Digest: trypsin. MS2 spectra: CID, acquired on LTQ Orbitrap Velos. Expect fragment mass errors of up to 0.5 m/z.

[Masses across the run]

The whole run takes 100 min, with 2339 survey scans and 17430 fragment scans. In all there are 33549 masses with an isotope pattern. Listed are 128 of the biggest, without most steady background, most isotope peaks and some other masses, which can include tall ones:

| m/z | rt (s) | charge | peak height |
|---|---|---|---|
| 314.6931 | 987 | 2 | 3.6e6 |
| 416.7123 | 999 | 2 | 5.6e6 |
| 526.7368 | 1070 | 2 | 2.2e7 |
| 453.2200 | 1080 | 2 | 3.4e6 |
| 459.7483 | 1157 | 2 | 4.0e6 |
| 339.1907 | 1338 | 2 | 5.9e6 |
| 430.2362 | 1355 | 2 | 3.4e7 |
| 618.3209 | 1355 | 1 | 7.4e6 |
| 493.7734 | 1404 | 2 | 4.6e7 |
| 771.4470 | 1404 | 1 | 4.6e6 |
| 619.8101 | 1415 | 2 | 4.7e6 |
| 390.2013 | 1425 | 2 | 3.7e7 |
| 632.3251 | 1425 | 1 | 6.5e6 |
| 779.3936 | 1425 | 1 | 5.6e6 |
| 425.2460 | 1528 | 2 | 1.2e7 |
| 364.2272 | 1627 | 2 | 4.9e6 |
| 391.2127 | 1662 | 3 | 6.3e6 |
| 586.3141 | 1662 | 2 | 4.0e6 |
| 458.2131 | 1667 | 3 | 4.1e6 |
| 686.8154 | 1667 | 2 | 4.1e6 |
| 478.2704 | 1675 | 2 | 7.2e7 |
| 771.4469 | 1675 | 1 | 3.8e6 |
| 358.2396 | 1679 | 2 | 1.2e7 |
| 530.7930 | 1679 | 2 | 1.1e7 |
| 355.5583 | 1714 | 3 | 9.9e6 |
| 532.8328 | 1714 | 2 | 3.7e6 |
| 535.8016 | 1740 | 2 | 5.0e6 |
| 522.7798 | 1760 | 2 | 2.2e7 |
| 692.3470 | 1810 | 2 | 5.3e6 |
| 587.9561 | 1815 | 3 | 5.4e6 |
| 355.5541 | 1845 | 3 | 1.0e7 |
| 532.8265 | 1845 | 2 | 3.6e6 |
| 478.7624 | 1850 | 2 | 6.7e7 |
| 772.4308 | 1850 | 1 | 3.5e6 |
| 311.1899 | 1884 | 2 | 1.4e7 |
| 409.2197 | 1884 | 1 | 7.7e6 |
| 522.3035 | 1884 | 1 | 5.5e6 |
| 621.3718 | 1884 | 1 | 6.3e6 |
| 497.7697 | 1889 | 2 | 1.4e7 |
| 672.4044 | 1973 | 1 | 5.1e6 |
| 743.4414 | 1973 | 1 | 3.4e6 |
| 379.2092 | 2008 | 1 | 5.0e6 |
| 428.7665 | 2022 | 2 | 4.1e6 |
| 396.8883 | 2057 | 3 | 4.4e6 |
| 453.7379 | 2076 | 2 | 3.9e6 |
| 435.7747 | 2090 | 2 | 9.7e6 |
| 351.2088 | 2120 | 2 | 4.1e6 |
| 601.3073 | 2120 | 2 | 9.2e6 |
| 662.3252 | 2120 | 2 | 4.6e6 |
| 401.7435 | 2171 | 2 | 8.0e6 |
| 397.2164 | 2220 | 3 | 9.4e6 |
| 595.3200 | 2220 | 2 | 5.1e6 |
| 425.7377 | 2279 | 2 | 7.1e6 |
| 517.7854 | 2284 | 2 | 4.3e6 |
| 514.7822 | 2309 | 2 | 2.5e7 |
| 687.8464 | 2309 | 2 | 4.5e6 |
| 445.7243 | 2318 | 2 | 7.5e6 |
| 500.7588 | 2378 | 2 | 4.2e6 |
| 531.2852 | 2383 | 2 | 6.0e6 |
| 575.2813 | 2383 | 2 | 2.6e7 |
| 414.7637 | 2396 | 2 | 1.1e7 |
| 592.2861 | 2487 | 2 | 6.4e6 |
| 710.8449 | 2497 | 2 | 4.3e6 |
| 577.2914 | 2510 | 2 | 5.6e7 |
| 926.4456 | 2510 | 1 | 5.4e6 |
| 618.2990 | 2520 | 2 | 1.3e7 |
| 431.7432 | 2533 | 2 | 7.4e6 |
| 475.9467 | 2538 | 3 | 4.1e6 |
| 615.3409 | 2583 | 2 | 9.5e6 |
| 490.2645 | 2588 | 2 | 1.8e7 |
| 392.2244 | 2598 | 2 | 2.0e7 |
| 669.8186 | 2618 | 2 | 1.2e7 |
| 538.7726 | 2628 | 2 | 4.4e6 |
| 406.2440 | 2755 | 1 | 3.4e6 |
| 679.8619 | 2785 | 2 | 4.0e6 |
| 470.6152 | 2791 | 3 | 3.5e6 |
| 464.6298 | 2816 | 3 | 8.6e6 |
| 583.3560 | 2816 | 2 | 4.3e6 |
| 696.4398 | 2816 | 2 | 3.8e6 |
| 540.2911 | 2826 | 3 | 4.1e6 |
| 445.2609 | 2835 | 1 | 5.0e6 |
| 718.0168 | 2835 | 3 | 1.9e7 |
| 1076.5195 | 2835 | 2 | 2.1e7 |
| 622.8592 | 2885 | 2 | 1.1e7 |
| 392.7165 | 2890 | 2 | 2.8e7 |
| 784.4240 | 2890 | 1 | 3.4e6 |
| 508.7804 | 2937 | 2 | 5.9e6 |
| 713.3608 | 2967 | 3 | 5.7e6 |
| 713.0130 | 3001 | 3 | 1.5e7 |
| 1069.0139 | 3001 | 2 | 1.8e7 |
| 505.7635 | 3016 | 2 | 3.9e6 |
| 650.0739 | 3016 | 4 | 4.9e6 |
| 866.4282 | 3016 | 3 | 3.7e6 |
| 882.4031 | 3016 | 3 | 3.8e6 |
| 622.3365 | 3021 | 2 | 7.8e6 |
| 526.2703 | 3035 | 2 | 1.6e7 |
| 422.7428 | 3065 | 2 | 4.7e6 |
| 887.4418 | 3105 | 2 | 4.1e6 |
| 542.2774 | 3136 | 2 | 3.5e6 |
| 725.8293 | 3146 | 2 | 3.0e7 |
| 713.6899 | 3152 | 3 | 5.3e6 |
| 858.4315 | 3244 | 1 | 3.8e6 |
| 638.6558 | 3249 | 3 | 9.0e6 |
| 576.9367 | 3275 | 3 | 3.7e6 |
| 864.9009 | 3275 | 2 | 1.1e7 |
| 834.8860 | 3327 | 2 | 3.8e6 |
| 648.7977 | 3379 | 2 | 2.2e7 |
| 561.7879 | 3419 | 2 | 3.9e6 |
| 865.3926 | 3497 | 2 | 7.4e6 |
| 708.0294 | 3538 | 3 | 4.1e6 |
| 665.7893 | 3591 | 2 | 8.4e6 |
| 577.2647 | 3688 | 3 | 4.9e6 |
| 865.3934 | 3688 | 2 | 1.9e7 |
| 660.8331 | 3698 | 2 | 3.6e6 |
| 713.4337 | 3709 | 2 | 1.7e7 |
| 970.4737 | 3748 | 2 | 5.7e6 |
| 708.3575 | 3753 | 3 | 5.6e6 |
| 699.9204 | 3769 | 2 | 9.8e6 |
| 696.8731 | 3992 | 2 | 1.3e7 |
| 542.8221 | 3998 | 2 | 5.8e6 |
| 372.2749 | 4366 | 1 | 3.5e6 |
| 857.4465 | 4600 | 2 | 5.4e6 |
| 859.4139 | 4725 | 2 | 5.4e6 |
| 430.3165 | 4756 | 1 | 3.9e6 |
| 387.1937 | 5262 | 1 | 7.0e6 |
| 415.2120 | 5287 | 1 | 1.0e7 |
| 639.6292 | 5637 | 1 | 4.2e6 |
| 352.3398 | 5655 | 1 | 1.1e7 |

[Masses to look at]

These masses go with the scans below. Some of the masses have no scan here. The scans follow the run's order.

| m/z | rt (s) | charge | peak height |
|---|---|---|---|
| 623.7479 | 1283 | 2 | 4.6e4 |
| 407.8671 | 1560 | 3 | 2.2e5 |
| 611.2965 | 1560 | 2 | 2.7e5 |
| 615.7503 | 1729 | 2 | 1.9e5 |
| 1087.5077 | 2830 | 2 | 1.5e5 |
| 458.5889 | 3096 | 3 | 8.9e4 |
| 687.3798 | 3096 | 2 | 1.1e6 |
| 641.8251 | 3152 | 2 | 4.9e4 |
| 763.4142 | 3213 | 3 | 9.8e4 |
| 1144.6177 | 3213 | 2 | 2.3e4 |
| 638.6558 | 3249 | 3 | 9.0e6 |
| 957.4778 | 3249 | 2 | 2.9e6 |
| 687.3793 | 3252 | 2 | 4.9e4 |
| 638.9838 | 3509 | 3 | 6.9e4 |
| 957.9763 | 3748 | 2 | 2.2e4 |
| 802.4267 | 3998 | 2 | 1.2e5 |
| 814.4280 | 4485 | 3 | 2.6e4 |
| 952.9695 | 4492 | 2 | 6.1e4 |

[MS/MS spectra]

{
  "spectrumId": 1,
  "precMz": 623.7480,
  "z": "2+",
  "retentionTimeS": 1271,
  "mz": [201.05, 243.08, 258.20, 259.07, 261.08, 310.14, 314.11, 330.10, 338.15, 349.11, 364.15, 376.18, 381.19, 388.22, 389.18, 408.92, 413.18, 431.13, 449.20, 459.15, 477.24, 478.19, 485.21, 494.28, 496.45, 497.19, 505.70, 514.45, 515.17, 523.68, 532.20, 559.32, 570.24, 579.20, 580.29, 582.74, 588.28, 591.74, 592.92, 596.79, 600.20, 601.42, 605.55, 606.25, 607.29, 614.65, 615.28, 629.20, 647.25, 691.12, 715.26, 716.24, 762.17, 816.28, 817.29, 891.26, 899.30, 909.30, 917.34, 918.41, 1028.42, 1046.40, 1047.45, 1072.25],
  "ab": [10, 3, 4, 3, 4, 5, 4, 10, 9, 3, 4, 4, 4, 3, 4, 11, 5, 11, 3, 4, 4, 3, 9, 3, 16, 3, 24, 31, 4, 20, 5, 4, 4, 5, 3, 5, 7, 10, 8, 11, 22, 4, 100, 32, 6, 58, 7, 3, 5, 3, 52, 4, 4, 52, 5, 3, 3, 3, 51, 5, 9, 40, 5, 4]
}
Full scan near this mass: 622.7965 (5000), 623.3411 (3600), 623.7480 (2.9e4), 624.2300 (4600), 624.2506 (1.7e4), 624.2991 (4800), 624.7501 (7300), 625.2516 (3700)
Assigned peaks: p-18^2 = 614.65, y6 = 816.28, y5 = 715.26, y7 = 917.34, y8 = 1046.40, y4 = 600.20, y8^2 = 523.68, y6^2 = 408.92, b4 = 431.13, b3 = 330.10, b2 = 201.05, y8-18 = 1028.42, y3 = 485.21, y2 = 338.15, y9^2 = 588.28, y6 isotope = 817.29, b5 = 532.20, y7 isotope = 918.41, y8 isotope = 1047.45, b6 = 647.25, b4-18 = 413.18, y5 isotope = 716.24, b9 = 1072.25, y7^2 = 459.15, b7 = 762.17, b6-18 = 629.20, y7-18 = 899.30, b8 = 909.30, b8-18 = 891.26
Sequence: AEETTDDM(+15.99)YR
ID confidence: 0.99

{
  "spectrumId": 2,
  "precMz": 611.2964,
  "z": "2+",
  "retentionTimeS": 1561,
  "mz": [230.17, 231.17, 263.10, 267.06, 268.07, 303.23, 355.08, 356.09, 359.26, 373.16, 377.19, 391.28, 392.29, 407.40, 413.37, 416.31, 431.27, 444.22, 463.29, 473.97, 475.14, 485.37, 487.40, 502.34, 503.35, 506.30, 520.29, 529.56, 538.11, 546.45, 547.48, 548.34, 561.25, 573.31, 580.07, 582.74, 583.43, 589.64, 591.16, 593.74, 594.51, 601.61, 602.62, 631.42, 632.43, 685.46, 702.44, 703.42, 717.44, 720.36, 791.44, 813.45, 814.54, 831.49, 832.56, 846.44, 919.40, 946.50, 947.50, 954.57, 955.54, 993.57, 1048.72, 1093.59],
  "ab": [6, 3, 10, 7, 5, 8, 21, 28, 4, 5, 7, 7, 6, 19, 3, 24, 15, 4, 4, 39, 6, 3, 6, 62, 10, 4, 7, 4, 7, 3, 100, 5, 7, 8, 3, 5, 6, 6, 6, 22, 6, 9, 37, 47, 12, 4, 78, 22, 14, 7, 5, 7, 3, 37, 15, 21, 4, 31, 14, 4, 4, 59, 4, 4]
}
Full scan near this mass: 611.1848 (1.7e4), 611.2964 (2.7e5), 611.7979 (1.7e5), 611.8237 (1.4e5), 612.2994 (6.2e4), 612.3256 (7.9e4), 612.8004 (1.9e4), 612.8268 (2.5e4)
Assigned peaks: y9^2 = 547.48, y6 = 702.44, y4 = 502.34, y5 = 631.42, y8^2 = 473.97, y7 = 831.49, p-18^2 = 602.62, y8 = 946.50, y7^2 = 416.31, y6 isotope = 703.42, y7-18^2 = 407.40, y7 isotope = 832.56, y3 = 431.27, y8 isotope = 947.50, y5 isotope = 632.43, y4 isotope = 503.35, y2 = 303.23, b6-18 = 573.31, b5 = 520.29, b4 = 391.28, b7 = 720.36, y7-18 = 813.45, b6 = 591.16, b8 = 791.44, b4-18 = 373.16, y9 = 1093.59, b9 = 919.40, y6-17 = 685.46, y3-18 = 413.37, y4-17 = 485.37
Sequence: GAFDEAEAQKR
ID confidence: 0.99

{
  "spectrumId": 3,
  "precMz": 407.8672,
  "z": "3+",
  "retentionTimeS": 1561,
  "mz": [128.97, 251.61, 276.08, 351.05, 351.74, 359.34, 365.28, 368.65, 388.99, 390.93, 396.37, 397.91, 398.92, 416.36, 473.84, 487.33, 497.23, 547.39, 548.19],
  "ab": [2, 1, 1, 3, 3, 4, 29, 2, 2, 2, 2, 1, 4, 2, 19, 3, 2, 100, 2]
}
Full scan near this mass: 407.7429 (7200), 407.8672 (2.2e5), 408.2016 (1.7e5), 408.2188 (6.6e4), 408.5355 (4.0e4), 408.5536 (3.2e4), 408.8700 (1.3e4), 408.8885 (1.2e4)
Assigned peaks: y9^2 = 547.39, y9^3 = 365.28, y8^2 = 473.84, y10^3 = 388.99, b8^2 = 396.37, b2 = 128.97, b3 = 276.08
Sequence: GAFDEAEAQKR
ID confidence: 0.98

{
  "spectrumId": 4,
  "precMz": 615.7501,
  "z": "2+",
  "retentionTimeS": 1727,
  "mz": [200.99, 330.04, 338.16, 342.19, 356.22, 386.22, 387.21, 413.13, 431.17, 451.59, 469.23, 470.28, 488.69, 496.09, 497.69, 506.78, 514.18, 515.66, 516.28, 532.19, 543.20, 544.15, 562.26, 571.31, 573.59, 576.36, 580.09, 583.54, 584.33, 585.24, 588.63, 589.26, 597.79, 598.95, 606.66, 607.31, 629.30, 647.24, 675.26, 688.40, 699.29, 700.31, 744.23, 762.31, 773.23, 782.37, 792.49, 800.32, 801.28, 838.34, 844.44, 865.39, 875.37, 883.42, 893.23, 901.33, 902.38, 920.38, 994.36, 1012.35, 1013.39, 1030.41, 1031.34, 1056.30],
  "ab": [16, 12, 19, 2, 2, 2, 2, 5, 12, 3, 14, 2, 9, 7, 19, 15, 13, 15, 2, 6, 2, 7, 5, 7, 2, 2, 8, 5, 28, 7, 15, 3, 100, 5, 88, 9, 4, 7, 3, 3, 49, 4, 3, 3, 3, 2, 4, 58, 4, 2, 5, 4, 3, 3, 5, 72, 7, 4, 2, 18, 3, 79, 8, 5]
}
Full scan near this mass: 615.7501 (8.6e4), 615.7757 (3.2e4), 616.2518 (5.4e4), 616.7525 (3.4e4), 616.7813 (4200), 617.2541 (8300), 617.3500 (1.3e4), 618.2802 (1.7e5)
Compared with scan 1, this peptide measures about 16.00 Da lighter. The peaks in common include scan 1's b2, b3, b4, b5, b6, b7 and y2. Shifted by that mass: scan 1's b8 to 893.23, b9 to 1056.30, y3 to 469.23, y4 to 584.33, y5 to 699.29.
Assigned peaks: p-18^2 = 606.66, y8 = 1030.41, y7 = 901.33, y6 = 800.32, y5 = 699.29, y4 = 584.33, y2 = 338.16, y8-18 = 1012.35, b2 = 200.99, y8^2 = 515.66, y8-18^2 = 506.78, y3 = 469.23, b5-18 = 514.18, b3 = 330.04, b4 = 431.17, y8 isotope = 1031.34, y4 isotope = 585.24, y7 isotope = 902.38, b6 = 647.24, b5 = 532.19, b9 = 1056.30, b8 = 893.23, b4-18 = 413.13, y6 isotope = 801.28, b6-18 = 629.30, y5 isotope = 700.31, b7 = 762.31, b7-18 = 744.23, y7-18 = 883.42, b8-18 = 875.37, y3 isotope = 470.28, y6-18 = 782.37
Sequence: AEETTDDMYR
ID confidence: 0.99

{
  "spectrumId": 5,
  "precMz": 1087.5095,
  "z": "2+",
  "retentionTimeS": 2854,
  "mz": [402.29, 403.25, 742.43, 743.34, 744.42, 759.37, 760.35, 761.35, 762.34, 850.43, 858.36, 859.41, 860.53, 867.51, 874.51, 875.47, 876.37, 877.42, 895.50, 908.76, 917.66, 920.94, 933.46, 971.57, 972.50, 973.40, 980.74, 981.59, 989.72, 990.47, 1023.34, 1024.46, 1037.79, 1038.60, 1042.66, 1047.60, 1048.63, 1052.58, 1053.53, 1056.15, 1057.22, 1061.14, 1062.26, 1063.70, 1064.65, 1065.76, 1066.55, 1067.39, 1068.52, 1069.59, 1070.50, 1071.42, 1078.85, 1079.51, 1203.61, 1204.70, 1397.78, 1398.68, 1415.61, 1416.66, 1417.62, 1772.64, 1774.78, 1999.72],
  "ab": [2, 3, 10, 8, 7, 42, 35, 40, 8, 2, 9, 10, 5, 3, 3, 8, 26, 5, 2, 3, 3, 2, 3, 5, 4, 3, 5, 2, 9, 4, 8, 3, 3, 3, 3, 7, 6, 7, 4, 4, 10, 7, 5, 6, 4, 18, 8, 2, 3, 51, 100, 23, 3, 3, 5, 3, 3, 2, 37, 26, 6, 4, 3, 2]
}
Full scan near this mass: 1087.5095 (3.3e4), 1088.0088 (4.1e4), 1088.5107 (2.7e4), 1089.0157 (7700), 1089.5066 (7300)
Assigned peaks: nothing assigned
Sequence: no confident match

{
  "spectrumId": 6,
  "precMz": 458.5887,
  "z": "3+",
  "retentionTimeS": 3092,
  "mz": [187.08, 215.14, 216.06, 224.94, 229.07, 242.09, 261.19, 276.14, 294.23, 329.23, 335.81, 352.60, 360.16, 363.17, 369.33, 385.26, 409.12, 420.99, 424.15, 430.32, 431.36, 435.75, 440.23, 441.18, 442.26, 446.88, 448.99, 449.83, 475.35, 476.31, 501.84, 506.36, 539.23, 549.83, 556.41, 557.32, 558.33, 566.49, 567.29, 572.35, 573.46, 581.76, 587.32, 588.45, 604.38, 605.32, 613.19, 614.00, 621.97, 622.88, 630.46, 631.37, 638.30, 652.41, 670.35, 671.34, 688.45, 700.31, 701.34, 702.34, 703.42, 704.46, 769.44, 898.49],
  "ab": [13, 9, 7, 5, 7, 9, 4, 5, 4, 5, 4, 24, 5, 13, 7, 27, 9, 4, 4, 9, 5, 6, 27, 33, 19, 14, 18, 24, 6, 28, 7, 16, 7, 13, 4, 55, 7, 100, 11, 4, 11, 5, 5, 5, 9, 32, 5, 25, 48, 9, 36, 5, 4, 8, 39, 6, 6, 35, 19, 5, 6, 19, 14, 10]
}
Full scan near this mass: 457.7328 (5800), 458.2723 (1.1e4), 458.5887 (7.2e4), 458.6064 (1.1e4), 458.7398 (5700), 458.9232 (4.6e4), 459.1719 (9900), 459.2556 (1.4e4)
Assigned peaks: y10^2 = 566.49, b5 = 557.32, y11-18^2 = 621.97, b6 = 670.35, b4-17 or b8-18^2 = 441.18, y5 = 605.32, y4 = 476.31, b4-18 = 440.23, b7^2 = 385.26, b11^2 = 614.00, y6^2 = 352.60, b8^2 or y8-18^2 = 449.83, y6 = 704.46, b9^2 = 506.36, b7 = 769.44, b10^2 = 549.83, y3 = 363.17, b8 = 898.49, y7^2 = 409.12, b2 = 242.09, b6-18 = 652.41, b5-18 = 539.23, b5 isotope = 558.33, b6 isotope = 671.34, y2 = 276.14, y5-18 = 587.32, b6^2 = 335.81
Sequence: LQESVIVEISKE
ID confidence: 0.99

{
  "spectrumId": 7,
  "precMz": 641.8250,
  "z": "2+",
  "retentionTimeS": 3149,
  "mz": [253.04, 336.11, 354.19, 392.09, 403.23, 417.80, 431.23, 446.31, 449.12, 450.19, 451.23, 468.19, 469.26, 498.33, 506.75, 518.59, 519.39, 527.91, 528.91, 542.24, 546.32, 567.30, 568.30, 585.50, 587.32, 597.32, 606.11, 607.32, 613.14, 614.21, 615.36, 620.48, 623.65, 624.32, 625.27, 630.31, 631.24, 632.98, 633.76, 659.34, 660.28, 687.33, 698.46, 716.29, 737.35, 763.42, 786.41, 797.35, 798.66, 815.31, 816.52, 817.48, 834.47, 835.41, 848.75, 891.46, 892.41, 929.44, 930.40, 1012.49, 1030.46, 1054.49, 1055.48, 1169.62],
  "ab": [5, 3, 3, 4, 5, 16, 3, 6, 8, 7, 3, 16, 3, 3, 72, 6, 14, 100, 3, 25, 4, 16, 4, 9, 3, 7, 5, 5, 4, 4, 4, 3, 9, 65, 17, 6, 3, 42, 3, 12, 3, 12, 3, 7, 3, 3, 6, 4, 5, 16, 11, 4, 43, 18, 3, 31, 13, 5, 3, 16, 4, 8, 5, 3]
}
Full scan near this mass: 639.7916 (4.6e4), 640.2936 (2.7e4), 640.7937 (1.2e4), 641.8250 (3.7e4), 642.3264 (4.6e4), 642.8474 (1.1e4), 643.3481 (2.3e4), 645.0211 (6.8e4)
Assigned peaks: y10^2 = 527.91, y6 = 624.32, y8 = 834.47, p-18^2 = 632.98, y9 = 891.46, y8 isotope = 835.41, y6 isotope = 625.27, b10-18 = 1012.49, y4 = 468.19, y5 = 567.30, y8^2 = 417.80, b8 = 815.31, y9 isotope = 892.41, b6 = 659.34, y11^2 = 585.50, b4 = 449.12, y10 = 1054.49, b7 = 716.29, y9^2 = 446.31, y10 isotope = 1055.48, b9 = 929.44, y2 = 253.04, y5 isotope = 568.30, b10 = 1030.46, b8-18 = 797.35, b3 = 392.09, b5 = 546.32, y3 = 354.19, b9 isotope = 930.40, y4 isotope = 469.26, b6 isotope = 660.28, y7 = 737.35, b4-18 = 431.23, y11 = 1169.62, y3-18 = 336.11
Sequence: IDYGPLGVNTPH
ID confidence: 0.99

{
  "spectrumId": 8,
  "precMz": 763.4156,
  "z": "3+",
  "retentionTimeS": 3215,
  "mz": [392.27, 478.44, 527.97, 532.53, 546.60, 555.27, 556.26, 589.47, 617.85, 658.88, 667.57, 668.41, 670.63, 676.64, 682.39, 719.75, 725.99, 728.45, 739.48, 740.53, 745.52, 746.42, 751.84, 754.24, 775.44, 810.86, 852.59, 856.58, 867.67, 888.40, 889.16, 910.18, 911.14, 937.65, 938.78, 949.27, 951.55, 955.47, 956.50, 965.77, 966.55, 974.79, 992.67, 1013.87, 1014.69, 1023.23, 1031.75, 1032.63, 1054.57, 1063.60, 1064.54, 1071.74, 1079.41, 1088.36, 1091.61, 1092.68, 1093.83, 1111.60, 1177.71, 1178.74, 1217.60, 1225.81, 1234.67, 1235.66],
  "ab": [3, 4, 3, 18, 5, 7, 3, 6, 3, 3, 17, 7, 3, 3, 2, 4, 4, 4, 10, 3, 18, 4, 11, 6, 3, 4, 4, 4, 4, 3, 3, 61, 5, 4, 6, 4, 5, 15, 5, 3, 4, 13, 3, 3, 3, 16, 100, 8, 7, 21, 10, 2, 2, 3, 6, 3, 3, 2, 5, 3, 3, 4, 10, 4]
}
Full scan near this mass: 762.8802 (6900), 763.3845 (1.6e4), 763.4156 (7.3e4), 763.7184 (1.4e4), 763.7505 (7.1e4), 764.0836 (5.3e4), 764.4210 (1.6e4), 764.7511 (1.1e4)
Assigned peaks: y21^2 = 1031.75, y10 = 1063.60, y15^2 = 745.52, y10^2 = 532.53, y13^2 = 667.57, b10 = 955.47, y20^2 = 974.79, y10 isotope = 1064.54, y12 = 1234.67, y7 = 739.48, b11 = 1054.57, y5 = 555.27, y11^2 = 589.47, b10 isotope = 956.50, y11 = 1177.71, y8 = 852.59, b13 = 1225.81, b7 = 728.45, y9 = 966.55, b9 = 856.58, y12 isotope = 1235.66, y7 isotope = 740.53, y12^2 = 617.85, y5 isotope = 556.26, y11 isotope = 1178.74, b16^2 = 775.44, y4 = 392.27, b12 = 1111.60
Sequence: IINATSQAGVVGNPNLALYSGTK
ID confidence: 0.99

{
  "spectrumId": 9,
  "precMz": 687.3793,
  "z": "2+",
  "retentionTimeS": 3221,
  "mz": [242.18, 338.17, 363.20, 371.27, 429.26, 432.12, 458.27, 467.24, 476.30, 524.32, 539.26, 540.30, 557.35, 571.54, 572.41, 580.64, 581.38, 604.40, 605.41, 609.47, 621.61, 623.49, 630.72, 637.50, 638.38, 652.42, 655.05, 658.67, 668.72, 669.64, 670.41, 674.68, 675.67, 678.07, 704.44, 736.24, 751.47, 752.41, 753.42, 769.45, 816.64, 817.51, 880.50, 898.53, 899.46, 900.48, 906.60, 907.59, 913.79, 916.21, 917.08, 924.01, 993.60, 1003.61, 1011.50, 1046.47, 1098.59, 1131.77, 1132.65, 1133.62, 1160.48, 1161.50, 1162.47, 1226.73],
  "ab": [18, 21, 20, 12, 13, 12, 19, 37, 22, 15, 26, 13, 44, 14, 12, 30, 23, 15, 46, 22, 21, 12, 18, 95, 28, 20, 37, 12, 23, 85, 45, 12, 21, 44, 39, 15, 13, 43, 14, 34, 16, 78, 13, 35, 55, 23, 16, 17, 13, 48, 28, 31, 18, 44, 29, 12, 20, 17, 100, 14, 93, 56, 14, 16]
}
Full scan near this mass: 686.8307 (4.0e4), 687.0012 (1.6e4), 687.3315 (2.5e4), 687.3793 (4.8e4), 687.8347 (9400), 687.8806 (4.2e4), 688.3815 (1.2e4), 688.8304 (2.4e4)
The same neutral mass as scan 6, at another charge, but 2 min later. The peaks in common include scan 6's b2, b5, b7, b8, y3, y4, y5 and y6.
Assigned peaks: y10 = 1132.65, y7 = 817.51, y5 = 605.41, b5 = 557.35, p-18^2 = 678.07, y9 = 1003.61, b7-17 = 752.41, y6 = 704.44, b8 = 898.53, b7 = 769.45, b9 = 1011.50, b5-18 = 539.26, y4 = 476.30, y3 = 363.20, b6-18 = 652.42, b10 = 1098.59, b4 = 458.27, b2 = 242.18, b9-18 = 993.60, b11 = 1226.73, y10 isotope = 1133.62, b7-17 isotope = 753.42, b8-18 = 880.50, b7-18 = 751.47, b3 = 371.27
Sequence: LQESVIVEISKE
ID confidence: 0.99

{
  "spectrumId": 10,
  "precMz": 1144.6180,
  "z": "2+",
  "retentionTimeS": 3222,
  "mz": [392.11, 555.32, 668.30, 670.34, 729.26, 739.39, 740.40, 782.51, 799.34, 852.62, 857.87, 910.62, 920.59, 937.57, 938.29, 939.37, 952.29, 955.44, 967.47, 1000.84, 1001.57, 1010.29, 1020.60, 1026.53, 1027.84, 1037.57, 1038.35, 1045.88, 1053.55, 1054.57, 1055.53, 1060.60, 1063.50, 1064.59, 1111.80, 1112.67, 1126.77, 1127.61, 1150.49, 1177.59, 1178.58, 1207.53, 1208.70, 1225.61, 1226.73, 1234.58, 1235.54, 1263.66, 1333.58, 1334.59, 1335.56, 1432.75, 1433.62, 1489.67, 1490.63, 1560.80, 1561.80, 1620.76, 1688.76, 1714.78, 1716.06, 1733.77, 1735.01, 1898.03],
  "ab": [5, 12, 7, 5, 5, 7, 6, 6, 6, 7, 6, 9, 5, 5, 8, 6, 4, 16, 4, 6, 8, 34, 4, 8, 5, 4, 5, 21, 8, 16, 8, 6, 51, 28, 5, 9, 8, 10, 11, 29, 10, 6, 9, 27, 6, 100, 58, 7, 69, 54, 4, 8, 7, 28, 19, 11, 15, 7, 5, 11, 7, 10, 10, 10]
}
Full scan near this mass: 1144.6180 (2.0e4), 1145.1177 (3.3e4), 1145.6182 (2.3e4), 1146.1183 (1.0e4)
Same neutral mass as scan 8, in a different charge state and at about the same time. Shared peaks include scan 8's b13, y4, y5, y7, y8, y10, y11 and y12.
Assigned peaks: y12 = 1234.58, y13 = 1333.58, y12 isotope = 1235.54, y13 isotope = 1334.59, y10 = 1063.50, y11 = 1177.59, y10 isotope = 1064.59, y15 = 1489.67, b13 = 1225.61, y15 isotope = 1490.63, b10 = 955.44, b11 = 1054.57, y5 = 555.32, y16 = 1560.80, y11 isotope = 1178.58, b18 = 1733.77, b13-17 = 1208.70, b10-17 = 938.29, b11 isotope = 1055.53, y14 = 1432.75, a11 = 1026.53, y14 isotope = 1433.62, y7 = 739.39, y8 = 852.62, b17 = 1620.76, y6 = 668.30, b8 = 799.34, b10-17 isotope = 939.37, b13 isotope = 1226.73, b13-18 = 1207.53, y4 = 392.11, y17 = 1688.76, b10-18 = 937.57, b11-17 = 1037.57
Sequence: IINATSQAGVVGNPNLALYSGTK
ID confidence: 0.99

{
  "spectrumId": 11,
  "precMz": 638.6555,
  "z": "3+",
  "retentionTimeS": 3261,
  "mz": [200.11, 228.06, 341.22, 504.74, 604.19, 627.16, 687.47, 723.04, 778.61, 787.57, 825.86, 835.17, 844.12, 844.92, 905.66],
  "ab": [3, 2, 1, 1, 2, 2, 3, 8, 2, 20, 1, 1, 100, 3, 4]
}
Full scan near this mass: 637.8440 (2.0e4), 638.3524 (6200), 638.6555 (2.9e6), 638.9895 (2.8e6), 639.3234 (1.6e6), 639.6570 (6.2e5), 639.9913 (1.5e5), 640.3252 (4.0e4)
Assigned peaks: y14^2 = 844.12, y13^2 = 787.57, y12^2 = 723.04, a2 = 200.11, y11^2 = 687.47, b2 = 228.06, b3 = 341.22
Sequence: NILEASYDTKFEEINK
ID confidence: 0.90

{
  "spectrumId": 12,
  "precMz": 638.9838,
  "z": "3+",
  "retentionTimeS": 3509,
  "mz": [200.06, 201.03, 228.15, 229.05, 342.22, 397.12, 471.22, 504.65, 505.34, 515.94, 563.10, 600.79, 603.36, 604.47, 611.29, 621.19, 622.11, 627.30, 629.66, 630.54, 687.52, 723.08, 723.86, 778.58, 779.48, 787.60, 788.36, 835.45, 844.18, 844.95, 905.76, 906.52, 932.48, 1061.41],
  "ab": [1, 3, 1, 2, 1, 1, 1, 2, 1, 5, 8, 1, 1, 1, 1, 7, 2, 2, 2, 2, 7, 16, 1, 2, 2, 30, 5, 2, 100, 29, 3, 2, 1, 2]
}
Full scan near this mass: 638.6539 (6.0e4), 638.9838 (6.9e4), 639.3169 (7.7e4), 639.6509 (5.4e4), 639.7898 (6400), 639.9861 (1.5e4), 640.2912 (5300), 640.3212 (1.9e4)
Compared with scan 11, this peptide measures about 0.98 Da heavier. Shared peaks include that scan's y11^2, y12^2, y13^2 and y14^2.
Assigned peaks: y14^2 = 844.18, y13^2 = 787.60, y12^2 = 723.08, y11^2 = 687.52, a2 = 201.03, y6 = 779.48
Sequence: N(+0.98)ILEASYDTKFEEINK
ID confidence: 0.80

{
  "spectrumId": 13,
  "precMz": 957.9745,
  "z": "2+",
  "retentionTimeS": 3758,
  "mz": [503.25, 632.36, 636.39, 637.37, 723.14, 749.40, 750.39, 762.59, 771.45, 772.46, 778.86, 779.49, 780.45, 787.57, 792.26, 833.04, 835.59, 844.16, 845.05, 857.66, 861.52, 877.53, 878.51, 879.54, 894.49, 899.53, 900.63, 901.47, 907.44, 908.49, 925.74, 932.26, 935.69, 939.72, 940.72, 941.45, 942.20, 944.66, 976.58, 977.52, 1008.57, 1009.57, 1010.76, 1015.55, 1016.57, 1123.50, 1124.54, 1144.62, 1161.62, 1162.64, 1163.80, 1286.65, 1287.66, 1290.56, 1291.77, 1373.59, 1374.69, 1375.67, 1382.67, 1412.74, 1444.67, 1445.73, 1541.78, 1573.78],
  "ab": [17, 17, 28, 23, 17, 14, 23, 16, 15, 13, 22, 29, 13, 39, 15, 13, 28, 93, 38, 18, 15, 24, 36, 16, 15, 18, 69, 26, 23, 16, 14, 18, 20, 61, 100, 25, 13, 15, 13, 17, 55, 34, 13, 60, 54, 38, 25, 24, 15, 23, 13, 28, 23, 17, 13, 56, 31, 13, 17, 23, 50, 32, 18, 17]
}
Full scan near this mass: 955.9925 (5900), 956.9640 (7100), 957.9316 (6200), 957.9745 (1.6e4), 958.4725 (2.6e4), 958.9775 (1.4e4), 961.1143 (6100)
Relative to scan 11, the neutral mass is about 0.99 Da heavier. Shared peaks include that scan's y12^2, y13^2 and y14^2.
Assigned peaks: y14^2 = 844.16, y15^2 = 900.63, y11 = 1373.59, y8 = 1008.57, y12 = 1444.67, y13^2 = 787.57, y9 = 1123.50, y8 isotope = 1009.57, y12 isotope = 1445.73, y11 isotope = 1374.69, y6 = 779.49, y10 = 1286.65, y9 isotope = 1124.54, b12 = 1412.74, y10 isotope = 1287.66, y7 or b8 = 907.44, b13 = 1541.78, y4 = 503.25, y13 = 1573.78, y12^2 = 723.14, y5 = 632.36, b7 = 792.26, y6 isotope = 780.45
Sequence: N(+0.98)ILEASYDTKFEEINK
ID confidence: 0.95

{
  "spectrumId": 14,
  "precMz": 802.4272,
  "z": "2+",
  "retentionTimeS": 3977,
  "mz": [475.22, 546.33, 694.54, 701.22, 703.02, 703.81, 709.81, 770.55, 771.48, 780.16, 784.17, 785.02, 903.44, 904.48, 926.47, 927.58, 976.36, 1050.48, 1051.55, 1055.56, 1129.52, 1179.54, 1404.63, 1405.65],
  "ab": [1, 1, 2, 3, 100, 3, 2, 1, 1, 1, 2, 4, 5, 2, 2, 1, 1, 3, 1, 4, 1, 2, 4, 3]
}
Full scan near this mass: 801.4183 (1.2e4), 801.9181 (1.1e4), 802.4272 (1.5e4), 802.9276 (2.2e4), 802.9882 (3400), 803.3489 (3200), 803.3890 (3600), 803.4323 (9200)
Assigned peaks: y12^2 = 703.02, y8 = 903.44, y12 = 1404.63, y9 = 1050.48, y12 isotope = 1405.65, b6 = 701.22, y8 isotope = 904.48, y9 isotope = 1051.55, y4 = 475.22, y5 = 546.33, b10 = 1129.52
Sequence: AQPQEFPFLASIQK
ID confidence: 0.90

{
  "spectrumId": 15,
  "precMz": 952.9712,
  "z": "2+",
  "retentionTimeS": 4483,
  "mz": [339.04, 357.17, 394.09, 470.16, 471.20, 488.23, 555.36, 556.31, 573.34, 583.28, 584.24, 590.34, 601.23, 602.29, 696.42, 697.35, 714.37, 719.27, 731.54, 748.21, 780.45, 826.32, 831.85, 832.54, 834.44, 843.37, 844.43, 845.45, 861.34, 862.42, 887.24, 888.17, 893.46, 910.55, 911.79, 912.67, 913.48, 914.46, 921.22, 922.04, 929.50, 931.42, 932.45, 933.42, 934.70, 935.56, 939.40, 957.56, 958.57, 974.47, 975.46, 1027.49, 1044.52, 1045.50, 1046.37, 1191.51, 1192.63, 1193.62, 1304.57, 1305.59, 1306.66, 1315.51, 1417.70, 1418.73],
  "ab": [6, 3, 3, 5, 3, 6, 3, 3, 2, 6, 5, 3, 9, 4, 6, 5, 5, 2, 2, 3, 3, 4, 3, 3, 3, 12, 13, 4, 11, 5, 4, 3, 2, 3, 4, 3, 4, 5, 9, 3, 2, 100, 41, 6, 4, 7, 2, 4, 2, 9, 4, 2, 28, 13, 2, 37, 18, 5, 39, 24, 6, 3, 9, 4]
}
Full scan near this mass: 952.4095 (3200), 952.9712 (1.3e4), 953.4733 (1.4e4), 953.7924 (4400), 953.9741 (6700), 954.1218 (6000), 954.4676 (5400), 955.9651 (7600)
Assigned peaks: y8 = 931.42, y8 isotope = 932.45, y11 = 1304.57, y10 = 1191.51, y9 = 1044.52, y11 isotope = 1305.59, y10 isotope = 1192.63, b7-17 = 844.43, y9 isotope = 1045.50, b7-18 = 843.37, b7 = 861.34, b8 = 974.47, y12 = 1417.70, b5 = 601.23, b6-18 = 696.42, b5-18 = 583.28, b4 = 488.23, b4-18 = 470.16, b6 = 714.37, b7 isotope = 862.42, y8-17 = 914.46, b7-17 isotope = 845.45, b8 isotope = 975.46, y8-18 = 913.48, y12 isotope = 1418.73, b5 isotope = 602.29, y5 = 590.34, y14^2 = 831.85, b11 = 1315.51, y7 = 834.44, y6 = 719.27, y9-17 = 1027.49
Sequence: ELNMIIM(+15.99)LPDENTDLK
ID confidence: 0.99

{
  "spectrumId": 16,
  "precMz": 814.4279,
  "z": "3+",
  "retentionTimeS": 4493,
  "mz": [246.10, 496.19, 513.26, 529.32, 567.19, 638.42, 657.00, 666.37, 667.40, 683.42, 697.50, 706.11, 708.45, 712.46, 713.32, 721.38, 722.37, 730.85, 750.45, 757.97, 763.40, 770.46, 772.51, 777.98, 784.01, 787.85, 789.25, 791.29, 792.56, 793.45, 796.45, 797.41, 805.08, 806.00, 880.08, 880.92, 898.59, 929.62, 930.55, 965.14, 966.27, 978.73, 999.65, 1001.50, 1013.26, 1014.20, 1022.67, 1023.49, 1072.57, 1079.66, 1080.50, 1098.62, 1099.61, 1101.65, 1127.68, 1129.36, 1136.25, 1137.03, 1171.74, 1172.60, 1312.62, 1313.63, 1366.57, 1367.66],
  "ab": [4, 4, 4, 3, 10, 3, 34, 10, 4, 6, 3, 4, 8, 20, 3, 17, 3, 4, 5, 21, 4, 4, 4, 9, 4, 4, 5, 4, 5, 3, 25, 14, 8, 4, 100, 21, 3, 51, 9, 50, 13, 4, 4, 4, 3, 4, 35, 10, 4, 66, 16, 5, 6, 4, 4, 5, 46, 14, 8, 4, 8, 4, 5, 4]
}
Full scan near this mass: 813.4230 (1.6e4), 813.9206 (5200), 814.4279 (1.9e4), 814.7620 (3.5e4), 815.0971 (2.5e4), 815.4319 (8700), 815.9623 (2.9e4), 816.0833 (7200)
Assigned peaks: y15^2 = 880.08, y19^2 = 1079.66, y16^2 = 929.62, y17^2 = 965.14, y20^2 = 1136.25, y18^2 = 1022.67, y11^2 = 657.00, y20^3 = 757.97, y12-18^2 = 712.46, y12^2 = 721.38, b6-17 = 567.19, b7-17 = 666.37, y13^2 = 777.98, y11 = 1312.62, y21^2 = 1171.74, b7 = 683.42, b20^2 = 1098.62, y6 = 750.45, b7-17 isotope = 667.40, b5-17 = 496.19, y9 = 1101.65, y11 isotope = 1313.63, b5 = 513.26, y2 = 246.10
Sequence: VALNDAVFGIEPNDHVLYLDVK
ID confidence: 0.99

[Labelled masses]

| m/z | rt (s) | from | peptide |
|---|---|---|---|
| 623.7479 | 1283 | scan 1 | AEETTDDM(+15.99)YR |
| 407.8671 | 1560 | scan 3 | GAFDEAEAQKR |
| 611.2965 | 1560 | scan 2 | GAFDEAEAQKR |
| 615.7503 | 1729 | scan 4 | AEETTDDMYR |
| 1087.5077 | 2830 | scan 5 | unknown |
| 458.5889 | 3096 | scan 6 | LQESVIVEISKE |
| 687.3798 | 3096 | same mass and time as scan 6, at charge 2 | LQESVIVEISKE |
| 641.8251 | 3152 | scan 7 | IDYGPLGVNTPH |
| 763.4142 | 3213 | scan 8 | IINATSQAGVVGNPNLALYSGTK |
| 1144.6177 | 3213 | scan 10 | IINATSQAGVVGNPNLALYSGTK |
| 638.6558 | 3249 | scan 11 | NILEASYDTKFEEINK |
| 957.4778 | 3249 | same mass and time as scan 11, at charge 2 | NILEASYDTKFEEINK |
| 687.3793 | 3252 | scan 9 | LQESVIVEISKE |
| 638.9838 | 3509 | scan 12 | N(+0.98)ILEASYDTKFEEINK (uncertain) |
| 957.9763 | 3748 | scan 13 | N(+0.98)ILEASYDTKFEEINK |
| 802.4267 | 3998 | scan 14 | AQPQEFPFLASIQK |
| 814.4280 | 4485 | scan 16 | VALNDAVFGIEPNDHVLYLDVK |
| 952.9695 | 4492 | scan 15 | ELNMIIM(+15.99)LPDENTDLK |